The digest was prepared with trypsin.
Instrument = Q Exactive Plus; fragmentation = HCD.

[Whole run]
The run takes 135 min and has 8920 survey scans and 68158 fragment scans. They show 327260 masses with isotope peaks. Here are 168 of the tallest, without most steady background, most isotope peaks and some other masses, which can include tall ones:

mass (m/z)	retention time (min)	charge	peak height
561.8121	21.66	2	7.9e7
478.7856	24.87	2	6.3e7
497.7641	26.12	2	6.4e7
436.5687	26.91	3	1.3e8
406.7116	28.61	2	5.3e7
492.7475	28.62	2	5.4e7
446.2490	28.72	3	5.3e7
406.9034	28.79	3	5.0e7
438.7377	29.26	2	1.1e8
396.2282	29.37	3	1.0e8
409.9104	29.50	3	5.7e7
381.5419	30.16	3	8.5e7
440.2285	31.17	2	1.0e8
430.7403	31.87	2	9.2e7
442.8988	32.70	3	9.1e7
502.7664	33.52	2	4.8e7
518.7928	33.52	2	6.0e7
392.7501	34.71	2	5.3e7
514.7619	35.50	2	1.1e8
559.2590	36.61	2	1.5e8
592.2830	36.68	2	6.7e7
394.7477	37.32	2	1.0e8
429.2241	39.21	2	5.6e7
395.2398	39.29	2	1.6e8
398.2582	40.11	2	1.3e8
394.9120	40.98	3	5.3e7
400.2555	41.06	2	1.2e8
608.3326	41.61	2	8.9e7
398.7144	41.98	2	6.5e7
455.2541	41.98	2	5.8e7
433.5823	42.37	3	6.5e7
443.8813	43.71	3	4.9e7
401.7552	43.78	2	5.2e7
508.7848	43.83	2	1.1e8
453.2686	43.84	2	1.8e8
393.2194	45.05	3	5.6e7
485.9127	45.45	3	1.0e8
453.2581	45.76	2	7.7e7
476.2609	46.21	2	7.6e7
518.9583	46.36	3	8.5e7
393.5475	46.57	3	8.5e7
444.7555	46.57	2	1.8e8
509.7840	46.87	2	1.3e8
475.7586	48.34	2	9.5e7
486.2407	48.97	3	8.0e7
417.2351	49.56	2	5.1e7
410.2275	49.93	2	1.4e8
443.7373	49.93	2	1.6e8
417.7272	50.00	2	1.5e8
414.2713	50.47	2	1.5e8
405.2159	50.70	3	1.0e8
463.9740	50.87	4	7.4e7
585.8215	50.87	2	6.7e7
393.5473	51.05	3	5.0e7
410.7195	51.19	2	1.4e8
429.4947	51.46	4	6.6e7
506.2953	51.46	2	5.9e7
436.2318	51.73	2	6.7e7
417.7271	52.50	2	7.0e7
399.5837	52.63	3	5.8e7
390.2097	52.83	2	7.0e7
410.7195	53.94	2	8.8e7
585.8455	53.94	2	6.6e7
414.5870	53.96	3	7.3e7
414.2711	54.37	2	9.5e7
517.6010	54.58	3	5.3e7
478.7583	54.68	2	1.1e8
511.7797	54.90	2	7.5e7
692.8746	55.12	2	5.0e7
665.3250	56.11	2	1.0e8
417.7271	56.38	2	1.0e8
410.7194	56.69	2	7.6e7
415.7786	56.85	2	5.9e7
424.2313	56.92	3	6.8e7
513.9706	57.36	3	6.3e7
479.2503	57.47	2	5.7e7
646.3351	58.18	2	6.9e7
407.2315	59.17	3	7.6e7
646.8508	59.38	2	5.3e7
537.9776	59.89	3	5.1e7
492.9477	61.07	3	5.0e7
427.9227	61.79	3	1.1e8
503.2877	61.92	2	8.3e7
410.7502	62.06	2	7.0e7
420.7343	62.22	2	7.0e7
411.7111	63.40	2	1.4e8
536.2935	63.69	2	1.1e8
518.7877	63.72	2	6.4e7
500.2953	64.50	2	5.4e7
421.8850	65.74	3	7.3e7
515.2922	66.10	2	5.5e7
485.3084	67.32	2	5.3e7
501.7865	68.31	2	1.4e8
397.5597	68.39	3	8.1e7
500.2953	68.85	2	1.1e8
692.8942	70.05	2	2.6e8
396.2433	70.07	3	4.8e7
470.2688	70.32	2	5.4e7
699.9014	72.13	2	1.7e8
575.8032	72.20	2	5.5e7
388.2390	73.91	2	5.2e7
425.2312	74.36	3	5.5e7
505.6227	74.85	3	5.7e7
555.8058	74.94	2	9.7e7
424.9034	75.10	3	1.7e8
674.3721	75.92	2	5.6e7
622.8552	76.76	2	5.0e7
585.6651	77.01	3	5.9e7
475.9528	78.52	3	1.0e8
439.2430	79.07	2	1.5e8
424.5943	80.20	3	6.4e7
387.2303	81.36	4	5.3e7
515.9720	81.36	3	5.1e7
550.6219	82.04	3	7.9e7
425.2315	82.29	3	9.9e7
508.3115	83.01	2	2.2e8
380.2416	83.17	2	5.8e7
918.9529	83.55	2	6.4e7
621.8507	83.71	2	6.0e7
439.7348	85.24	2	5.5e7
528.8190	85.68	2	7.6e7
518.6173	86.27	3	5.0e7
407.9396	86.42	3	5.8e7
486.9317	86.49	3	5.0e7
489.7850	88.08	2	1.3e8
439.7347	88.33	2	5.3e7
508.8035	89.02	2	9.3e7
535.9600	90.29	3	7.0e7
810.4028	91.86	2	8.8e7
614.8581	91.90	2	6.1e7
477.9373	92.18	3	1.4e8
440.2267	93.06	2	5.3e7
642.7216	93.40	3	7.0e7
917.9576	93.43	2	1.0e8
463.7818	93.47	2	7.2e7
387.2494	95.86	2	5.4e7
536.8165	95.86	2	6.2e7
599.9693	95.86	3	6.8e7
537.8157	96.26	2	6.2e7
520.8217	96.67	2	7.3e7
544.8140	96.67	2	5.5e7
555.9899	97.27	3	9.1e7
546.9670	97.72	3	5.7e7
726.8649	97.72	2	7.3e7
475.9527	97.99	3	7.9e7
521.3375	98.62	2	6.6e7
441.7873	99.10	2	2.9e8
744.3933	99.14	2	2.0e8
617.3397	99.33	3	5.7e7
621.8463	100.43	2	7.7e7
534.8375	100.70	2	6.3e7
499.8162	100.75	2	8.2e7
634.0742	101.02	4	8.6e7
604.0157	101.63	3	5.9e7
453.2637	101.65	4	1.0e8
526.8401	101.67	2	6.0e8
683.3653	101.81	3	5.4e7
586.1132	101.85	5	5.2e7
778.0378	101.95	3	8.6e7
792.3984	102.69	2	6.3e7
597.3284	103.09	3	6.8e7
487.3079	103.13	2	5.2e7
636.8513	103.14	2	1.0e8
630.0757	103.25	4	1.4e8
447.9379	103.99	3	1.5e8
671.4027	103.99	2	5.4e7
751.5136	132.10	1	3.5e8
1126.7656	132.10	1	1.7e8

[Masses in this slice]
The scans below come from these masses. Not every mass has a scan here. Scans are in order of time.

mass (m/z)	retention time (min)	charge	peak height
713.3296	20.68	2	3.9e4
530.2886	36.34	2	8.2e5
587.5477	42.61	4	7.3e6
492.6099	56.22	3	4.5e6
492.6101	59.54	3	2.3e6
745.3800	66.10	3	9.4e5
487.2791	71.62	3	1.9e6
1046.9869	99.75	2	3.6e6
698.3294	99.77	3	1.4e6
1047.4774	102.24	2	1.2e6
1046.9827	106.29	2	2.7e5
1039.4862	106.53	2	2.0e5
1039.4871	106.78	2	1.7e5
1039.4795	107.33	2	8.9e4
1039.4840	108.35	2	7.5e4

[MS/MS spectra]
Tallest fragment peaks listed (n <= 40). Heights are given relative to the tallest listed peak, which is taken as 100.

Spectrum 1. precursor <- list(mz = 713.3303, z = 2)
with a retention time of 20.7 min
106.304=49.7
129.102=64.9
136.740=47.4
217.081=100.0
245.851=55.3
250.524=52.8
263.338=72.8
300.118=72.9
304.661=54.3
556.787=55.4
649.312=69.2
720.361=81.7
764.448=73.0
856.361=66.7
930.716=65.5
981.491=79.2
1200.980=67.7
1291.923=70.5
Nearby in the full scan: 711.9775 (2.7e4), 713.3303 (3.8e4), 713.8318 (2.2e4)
Annotated peaks: 129.10 = y1-H2O | 217.08 = b2 | 300.12 = b3-H2O | 649.31 = y6 | 720.36 = y7
Likeliest peptide: SETAAVM(ox)AQESSAK [60%]

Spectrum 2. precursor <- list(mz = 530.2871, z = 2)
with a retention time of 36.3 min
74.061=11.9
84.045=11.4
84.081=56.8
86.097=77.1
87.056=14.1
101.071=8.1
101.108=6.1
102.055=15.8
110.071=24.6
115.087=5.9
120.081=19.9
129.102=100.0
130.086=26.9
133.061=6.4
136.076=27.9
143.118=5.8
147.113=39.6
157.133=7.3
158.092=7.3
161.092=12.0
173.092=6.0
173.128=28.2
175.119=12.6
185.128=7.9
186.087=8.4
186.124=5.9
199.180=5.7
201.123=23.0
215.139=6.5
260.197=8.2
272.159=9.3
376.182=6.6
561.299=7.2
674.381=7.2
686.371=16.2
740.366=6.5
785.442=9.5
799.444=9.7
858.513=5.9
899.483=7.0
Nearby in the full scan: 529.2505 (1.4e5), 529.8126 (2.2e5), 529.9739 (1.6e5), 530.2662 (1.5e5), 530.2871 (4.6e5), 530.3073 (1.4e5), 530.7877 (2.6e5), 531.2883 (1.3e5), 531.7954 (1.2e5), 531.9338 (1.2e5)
Annotated peaks: no assignments
Likeliest peptide: unidentified

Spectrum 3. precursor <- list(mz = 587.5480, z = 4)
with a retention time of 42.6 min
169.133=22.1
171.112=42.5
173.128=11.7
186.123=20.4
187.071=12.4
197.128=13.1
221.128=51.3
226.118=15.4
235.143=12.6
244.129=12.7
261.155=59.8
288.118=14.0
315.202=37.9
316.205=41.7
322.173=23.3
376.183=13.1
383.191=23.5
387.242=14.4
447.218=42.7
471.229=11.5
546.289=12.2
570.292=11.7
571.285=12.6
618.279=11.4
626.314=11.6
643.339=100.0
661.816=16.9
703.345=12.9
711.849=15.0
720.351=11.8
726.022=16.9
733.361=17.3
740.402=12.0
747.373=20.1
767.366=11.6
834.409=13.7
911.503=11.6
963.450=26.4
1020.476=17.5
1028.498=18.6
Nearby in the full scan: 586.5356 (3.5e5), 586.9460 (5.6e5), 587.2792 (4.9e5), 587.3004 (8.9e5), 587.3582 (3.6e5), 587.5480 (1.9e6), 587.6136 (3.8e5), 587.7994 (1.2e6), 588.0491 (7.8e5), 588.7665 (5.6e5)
Annotated peaks: 169.13 = int PV-CO | 171.11 = b2 | 186.12 = int GK | 187.07 = int EG | 197.13 = int PV | 226.12 = int QP | 244.13 = y2-NH3 | 261.16 = y2 | 288.12 = int TEG | 322.17 = y6++ | 376.18 = y3 | 383.19 = int PVAD | 447.22 = y4 | 471.23 = int EANR | 546.29 = y5 | 570.29 = y11-NH3++ | 626.31 = y6-NH3 | 643.34 = y6 | 726.02 = y20+++ | 740.40 = b7 | 1028.50 = y10
Likeliest peptide: GIEANRVYTEGKGEAQPVADNK at M+1 [90%]

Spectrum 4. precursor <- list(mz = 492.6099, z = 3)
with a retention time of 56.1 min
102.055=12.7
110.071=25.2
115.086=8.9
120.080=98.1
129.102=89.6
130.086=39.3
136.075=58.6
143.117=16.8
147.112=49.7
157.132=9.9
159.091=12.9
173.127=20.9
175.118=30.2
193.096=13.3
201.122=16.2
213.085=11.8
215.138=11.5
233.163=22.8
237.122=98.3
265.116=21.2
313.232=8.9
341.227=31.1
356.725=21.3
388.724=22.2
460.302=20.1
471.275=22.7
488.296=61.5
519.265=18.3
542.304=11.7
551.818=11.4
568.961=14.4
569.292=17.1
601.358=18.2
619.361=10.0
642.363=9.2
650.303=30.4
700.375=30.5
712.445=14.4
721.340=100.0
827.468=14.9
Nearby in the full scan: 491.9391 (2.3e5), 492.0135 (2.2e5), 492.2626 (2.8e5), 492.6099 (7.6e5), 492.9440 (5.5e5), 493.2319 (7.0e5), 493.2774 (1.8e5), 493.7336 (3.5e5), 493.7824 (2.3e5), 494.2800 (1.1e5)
Annotated peaks: 120.08 = F immonium | 129.10 = y1-H2O | 130.09 = y1-NH3 | 147.11 = y1 | 313.23 = a3 | 341.23 = b3 | 356.73 = y7-CH4SO++ | 388.72 = y7++ | 460.30 = a4 | 471.28 = p-CH4SO+++ | 488.30 = b4 | 542.30 = b10++ | 700.38 = b6 | 712.45 = y7-CH4SO | 827.47 = y8-CH4SO
Likeliest peptide: RAIFPN(deam)GGLRM(ox)VK [75%]

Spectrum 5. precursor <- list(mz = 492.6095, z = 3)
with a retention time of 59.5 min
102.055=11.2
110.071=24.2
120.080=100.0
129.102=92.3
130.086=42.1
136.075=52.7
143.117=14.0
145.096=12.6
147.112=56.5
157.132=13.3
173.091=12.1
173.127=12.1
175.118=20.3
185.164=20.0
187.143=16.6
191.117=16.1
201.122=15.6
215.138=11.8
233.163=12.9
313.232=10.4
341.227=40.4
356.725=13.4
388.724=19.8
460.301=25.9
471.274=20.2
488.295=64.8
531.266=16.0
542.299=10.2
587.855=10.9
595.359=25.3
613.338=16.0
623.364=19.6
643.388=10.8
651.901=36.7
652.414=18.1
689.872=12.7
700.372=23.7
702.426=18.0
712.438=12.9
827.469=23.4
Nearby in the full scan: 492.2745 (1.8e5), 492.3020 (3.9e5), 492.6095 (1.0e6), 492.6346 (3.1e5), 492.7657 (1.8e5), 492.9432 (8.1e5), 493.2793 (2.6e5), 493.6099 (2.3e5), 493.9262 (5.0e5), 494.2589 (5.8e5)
Annotated peaks: 120.08 = F immonium | 129.10 = y1-H2O | 130.09 = y1-NH3 | 147.11 = y1 | 313.23 = a3 | 341.23 = b3 | 356.73 = y7-CH4SO++ | 388.72 = y7++ | 460.30 = a4 | 471.27 = p-CH4SO+++ | 488.30 = b4 | 542.30 = b10++ | 700.37 = b6 | 712.44 = y7-CH4SO | 827.47 = y8-CH4SO
Likeliest peptide: RAIFPN(deam)GGLRM(ox)VK [75%]

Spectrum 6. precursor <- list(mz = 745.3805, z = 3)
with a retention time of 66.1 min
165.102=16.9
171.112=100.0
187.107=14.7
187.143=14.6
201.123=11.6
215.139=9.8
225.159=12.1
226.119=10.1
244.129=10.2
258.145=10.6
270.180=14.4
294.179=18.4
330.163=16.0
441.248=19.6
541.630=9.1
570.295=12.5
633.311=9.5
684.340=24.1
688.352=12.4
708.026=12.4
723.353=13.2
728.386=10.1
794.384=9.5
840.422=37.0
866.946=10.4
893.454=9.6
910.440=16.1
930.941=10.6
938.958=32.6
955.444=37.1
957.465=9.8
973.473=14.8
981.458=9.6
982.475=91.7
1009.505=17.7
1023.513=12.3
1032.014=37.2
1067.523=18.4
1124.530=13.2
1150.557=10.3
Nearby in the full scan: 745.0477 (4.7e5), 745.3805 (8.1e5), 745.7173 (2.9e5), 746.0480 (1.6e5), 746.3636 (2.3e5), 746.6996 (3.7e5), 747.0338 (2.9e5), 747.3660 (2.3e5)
Annotated peaks: 171.11 = b2 | 187.11 = int VS | 244.13 = int KN(deam) | 258.15 = int AVS | 270.18 = b3 | 294.18 = y2 | 441.25 = y3 | 570.30 = y4 | 688.35 = b14-H2O++ | 840.42 = y7 | 910.44 = y16++ | 938.96 = y17++ | 955.44 = y8 | 973.47 = y18-H2O++ | 982.48 = y18++ | 1032.01 = y19++ | 1067.52 = y20++
Likeliest peptide: VAVSGSGSRYVSKN(deam)GNVEFFK at M+1 [80%]

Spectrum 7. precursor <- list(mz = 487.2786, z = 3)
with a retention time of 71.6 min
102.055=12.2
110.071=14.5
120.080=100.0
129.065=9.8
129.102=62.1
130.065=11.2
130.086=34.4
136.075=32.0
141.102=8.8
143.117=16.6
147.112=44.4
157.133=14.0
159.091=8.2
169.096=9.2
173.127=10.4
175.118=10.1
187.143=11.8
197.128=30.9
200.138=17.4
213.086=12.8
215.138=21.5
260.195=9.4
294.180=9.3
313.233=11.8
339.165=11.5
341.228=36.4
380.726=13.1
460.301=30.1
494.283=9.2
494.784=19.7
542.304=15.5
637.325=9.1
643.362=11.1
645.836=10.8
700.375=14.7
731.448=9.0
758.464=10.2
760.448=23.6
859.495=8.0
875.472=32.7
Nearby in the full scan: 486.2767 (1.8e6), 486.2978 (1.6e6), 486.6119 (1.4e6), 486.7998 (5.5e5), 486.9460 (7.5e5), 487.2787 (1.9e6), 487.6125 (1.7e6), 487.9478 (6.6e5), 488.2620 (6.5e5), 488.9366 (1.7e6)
Annotated peaks: 120.08 = F immonium | 129.10 = y1-H2O | 130.09 = y1-NH3 | 147.11 = y1 | 213.09 = int PN(deam) | 313.23 = a3 | 341.23 = b3 | 380.73 = y7++ | 542.30 = b10++ | 700.38 = b6 | 760.45 = y7 | 875.47 = y8
Likeliest peptide: RAIFPN(deam)GGLRMVK [85%]

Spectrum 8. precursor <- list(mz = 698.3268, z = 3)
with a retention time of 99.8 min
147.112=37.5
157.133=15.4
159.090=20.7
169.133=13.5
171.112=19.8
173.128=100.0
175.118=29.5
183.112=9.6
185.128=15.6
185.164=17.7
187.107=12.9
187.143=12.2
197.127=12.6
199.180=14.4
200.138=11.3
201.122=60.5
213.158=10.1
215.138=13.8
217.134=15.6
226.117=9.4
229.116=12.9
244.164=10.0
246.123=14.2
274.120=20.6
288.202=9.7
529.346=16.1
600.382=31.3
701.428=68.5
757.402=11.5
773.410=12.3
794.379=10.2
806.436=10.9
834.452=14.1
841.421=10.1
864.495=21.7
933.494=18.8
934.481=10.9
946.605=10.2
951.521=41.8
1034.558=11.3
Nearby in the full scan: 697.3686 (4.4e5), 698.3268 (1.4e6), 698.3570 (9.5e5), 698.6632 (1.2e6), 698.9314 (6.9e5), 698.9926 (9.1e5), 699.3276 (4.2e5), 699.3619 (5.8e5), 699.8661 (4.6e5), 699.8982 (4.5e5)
Annotated peaks: 159.09 = W immonium | 173.13 = a2 | 175.12 = y1 | 183.11 = b2-H2O | 187.11 = int VS | 201.12 = b2 | 246.12 = int SW-CO | 274.12 = int SW | 288.20 = y2 | 529.35 = y4 | 600.38 = y5 | 701.43 = y6 | 864.50 = y7 | 951.52 = y8 | 1034.56 = y9-CH4SO
Likeliest peptide: TVSWYDNEM(ox)SYTAQLIR [98%]

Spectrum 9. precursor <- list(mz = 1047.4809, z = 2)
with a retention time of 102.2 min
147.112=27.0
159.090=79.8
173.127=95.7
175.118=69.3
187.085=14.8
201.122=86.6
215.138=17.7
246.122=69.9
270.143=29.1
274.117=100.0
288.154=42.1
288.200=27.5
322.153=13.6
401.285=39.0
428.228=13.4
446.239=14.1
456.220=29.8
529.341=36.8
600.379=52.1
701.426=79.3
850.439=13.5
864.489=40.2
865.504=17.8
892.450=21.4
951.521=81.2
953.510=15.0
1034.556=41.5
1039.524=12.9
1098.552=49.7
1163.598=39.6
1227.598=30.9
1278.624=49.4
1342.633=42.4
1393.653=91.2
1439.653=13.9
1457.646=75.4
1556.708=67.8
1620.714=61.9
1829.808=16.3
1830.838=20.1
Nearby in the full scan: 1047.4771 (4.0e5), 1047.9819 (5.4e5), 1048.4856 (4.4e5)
Compared with scan 8, the neutral mass is about 0.99 Da heavier. Recurring here: scan 8's b2, y1, y2, y4, y5, y6, y7 and y8.
Annotated peaks: 159.09 = W immonium | 173.13 = a2 | 175.12 = y1 | 201.12 = b2 | 246.12 = int SW-CO | 270.14 = b3-H2O | 274.12 = int SW | 288.15 = b3 | 288.20 = y2 | 401.29 = y3 | 456.22 = b4-H2O | 529.34 = y4 | 600.38 = y5 | 701.43 = y6 | 864.49 = y7 | 951.52 = y8 | 1034.56 = y9-CH4SO | 1098.55 = y9 | 1163.60 = y10-CH4SO | 1227.60 = y10 | 1278.62 = y11-CH4SO | 1342.63 = y11 | 1393.65 = y12-CH4SO | 1457.65 = y12 | 1556.71 = y13-CH4SO | 1620.71 = y13
Likeliest peptide: TVSWYDN(deam)EM(ox)SYTAQLIR [99%]

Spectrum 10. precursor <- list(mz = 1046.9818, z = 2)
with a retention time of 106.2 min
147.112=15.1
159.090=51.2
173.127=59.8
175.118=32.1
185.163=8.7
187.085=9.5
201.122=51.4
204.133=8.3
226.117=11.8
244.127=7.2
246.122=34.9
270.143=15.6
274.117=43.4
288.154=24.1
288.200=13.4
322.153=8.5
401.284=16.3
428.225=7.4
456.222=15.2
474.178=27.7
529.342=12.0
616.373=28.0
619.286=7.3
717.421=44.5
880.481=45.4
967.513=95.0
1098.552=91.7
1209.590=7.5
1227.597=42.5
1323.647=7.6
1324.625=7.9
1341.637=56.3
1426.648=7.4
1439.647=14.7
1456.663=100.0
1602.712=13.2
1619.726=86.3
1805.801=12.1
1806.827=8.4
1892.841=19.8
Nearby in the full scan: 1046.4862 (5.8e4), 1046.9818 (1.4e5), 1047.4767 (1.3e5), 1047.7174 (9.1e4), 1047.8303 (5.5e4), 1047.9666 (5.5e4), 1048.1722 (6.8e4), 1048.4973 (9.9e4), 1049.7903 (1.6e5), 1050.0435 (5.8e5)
The same neutral mass as scan 8, at another charge, but 6 min later. Recurring here: scan 8's b2, y1, y2 and y4.
Annotated peaks: 159.09 = W immonium | 173.13 = a2 | 175.12 = y1 | 201.12 = b2 | 246.12 = int SW-CO | 270.14 = b3-H2O | 274.12 = int SW | 288.15 = b3 | 288.20 = y2 | 401.28 = y3 | 456.22 = b4-H2O | 529.34 = y4 | 619.29 = b5-H2O | 1098.55 = y9 | 1209.59 = y10-H2O | 1227.60 = y10 | 1341.64 = y11 | 1439.65 = y12-NH3 | 1456.66 = y12 | 1602.71 = y13-NH3 | 1619.73 = y13 | 1805.80 = y14 | 1892.84 = y15
Likeliest peptide: TVSWYDNEM(ox)SYTAQLIR [99%]

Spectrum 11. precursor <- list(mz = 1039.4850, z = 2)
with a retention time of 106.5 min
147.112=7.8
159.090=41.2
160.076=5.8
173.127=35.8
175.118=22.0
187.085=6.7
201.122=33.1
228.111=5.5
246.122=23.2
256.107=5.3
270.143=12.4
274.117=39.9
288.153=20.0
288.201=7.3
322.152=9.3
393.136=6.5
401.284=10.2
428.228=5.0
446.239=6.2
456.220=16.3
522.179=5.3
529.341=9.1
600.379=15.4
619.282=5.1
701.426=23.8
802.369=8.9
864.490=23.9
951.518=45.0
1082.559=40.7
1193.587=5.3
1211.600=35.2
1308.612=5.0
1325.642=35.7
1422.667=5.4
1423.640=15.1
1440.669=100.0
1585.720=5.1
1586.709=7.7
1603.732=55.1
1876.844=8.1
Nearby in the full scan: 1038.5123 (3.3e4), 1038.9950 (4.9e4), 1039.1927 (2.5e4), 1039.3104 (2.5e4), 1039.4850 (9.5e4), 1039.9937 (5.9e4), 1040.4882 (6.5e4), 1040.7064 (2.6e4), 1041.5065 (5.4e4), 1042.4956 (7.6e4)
Annotated peaks: 159.09 = W immonium | 173.13 = a2 | 175.12 = y1 | 201.12 = b2 | 246.12 = int SW-CO | 256.11 = int SW-H2O | 270.14 = b3-H2O | 274.12 = int SW | 288.15 = b3 | 288.20 = y2 | 393.14 = int YDN | 401.28 = y3 | 456.22 = b4-H2O | 522.18 = int YDNE | 529.34 = y4 | 600.38 = y5 | 619.28 = b5-H2O | 701.43 = y6 | 802.37 = y13++ | 864.49 = y7 | 951.52 = y8 | 1082.56 = y9 | 1193.59 = y10-H2O | 1211.60 = y10 | 1308.61 = y11-NH3 | 1325.64 = y11 | 1422.67 = y12-H2O | 1423.64 = y12-NH3 | 1440.67 = y12 | 1585.72 = y13-H2O | 1586.71 = y13-NH3 | 1603.73 = y13 | 1876.84 = y15
Likeliest peptide: TVSWYDNEMSYTAQLIR at M+1 [99%]

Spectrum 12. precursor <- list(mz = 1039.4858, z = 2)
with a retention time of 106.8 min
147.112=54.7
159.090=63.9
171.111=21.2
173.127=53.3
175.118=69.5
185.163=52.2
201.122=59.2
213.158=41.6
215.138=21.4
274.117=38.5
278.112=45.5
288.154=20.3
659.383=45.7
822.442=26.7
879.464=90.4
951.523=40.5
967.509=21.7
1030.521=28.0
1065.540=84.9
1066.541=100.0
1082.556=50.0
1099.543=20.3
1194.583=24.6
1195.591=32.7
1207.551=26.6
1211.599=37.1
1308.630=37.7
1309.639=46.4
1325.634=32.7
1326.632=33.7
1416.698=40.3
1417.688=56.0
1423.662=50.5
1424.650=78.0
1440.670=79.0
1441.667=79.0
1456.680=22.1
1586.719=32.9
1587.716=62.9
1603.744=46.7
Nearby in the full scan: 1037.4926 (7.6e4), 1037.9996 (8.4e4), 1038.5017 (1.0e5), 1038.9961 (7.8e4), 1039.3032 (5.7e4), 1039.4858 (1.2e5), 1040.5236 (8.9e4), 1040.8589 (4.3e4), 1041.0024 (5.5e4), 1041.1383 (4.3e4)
Annotated peaks: 159.09 = W immonium | 173.13 = a2 | 175.12 = y1 | 201.12 = b2 | 274.12 = int SW | 288.15 = b3 | 951.52 = y8 | 1065.54 = y9-NH3 | 1066.54 = y9-NH3 iso1 | 1082.56 = y9 | 1194.58 = y10-NH3 | 1195.59 = y10-NH3 iso1 | 1211.60 = y10 | 1325.63 = y11 | 1326.63 = y11 iso1 | 1440.67 = y12 | 1441.67 = y12 iso1 | 1586.72 = y13-NH3 | 1587.72 = y13-NH3 iso1 | 1603.74 = y13
Likeliest peptide: TVSWYDNEMSYTAQLIR at M+1 [99%]

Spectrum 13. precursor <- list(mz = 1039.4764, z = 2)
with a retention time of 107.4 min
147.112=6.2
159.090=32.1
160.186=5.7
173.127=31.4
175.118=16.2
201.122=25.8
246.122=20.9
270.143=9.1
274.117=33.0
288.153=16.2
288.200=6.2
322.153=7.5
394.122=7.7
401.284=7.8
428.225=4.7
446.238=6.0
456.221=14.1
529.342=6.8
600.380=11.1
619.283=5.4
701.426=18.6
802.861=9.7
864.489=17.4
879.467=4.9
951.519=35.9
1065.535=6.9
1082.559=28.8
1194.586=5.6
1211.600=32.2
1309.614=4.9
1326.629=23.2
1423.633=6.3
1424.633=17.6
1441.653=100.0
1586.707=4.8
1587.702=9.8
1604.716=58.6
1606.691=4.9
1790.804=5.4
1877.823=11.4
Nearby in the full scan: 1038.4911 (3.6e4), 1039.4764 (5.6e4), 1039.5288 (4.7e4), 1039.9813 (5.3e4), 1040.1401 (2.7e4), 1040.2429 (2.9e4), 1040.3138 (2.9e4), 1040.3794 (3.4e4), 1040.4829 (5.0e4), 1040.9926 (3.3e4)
Against scan 9, this peptide measures about 16.01 Da lighter. Recurring here: scan 9's y1, y2, y3, y4, y5, y6, y7 and y8. Shifted by that mass: that scan's y9 to 1082.56, y10 to 1211.60, y11 to 1326.63, y12 to 1441.65, y13 to 1604.72.
Annotated peaks: 159.09 = W immonium | 173.13 = a2 | 175.12 = y1 | 201.12 = b2 | 246.12 = int SW-CO | 270.14 = b3-H2O | 274.12 = int SW | 288.15 = b3 | 288.20 = y2 | 394.12 = int YDN(deam) | 401.28 = y3 | 456.22 = b4-H2O | 529.34 = y4 | 600.38 = y5 | 619.28 = b5-H2O | 701.43 = y6 | 802.86 = y13++ | 864.49 = y7 | 951.52 = y8 | 1065.54 = y9-NH3 | 1082.56 = y9 | 1211.60 = y10 | 1326.63 = y11 | 1423.63 = y12-H2O | 1424.63 = y12-NH3 | 1441.65 = y12 | 1586.71 = y13-H2O | 1587.70 = y13-NH3 | 1604.72 = y13 | 1790.80 = y14 | 1877.82 = y15
Likeliest peptide: TVSWYDN(deam)EMSYTAQLIR [99%]

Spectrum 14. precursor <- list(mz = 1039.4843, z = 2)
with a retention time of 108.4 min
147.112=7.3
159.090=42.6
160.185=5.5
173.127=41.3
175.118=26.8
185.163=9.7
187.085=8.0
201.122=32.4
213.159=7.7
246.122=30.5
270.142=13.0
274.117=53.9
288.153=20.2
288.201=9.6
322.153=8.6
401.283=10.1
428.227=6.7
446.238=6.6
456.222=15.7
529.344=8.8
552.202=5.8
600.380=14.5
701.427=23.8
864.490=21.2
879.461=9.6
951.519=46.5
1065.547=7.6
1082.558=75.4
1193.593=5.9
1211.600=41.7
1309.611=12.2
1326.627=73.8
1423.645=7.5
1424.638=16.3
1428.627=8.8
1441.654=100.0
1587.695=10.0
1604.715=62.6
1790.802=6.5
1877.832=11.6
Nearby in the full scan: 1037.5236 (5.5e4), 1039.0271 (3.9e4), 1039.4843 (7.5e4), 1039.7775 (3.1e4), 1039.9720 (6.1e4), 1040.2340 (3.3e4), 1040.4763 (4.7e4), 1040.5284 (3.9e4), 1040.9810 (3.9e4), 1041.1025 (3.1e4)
Same precursor as scan 13. Recurring here: that scan's y8, y9, y10, y11, y12, y13, y14 and y15.
Annotated peaks: 159.09 = W immonium | 173.13 = a2 | 175.12 = y1 | 201.12 = b2 | 246.12 = int SW-CO | 270.14 = b3-H2O | 274.12 = int SW | 288.15 = b3 | 288.20 = y2 | 401.28 = y3 | 456.22 = b4-H2O | 529.34 = y4 | 552.20 = int SWYD | 600.38 = y5 | 701.43 = y6 | 864.49 = y7 | 951.52 = y8 | 1082.56 = y9 | 1193.59 = y10-H2O | 1211.60 = y10 | 1309.61 = y11-NH3 | 1326.63 = y11 | 1423.65 = y12-H2O | 1424.64 = y12-NH3 | 1441.65 = y12 | 1587.70 = y13-NH3 | 1604.72 = y13 | 1790.80 = y14 | 1877.83 = y15
Likeliest peptide: TVSWYDN(deam)EMSYTAQLIR [99%]

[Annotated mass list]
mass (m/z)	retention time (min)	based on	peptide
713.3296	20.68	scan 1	SETAAVM(ox)AQESSAK (uncertain)
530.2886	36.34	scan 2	no label
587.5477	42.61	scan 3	GIEANRVYTEGKGEAQPVADNK at M+1
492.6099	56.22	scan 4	RAIFPN(deam)GGLRM(ox)VK (uncertain)
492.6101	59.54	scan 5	RAIFPN(deam)GGLRM(ox)VK (uncertain)
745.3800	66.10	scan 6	VAVSGSGSRYVSKN(deam)GNVEFFK at M+1 (uncertain)
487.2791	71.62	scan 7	RAIFPN(deam)GGLRMVK
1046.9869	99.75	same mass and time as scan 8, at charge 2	TVSWYDNEM(ox)SYTAQLIR
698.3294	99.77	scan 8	TVSWYDNEM(ox)SYTAQLIR
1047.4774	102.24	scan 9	TVSWYDN(deam)EM(ox)SYTAQLIR
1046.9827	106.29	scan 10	TVSWYDNEM(ox)SYTAQLIR
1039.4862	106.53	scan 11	TVSWYDNEMSYTAQLIR at M+1
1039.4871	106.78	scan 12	TVSWYDNEMSYTAQLIR at M+1
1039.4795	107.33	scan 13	TVSWYDN(deam)EMSYTAQLIR
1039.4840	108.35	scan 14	TVSWYDN(deam)EMSYTAQLIR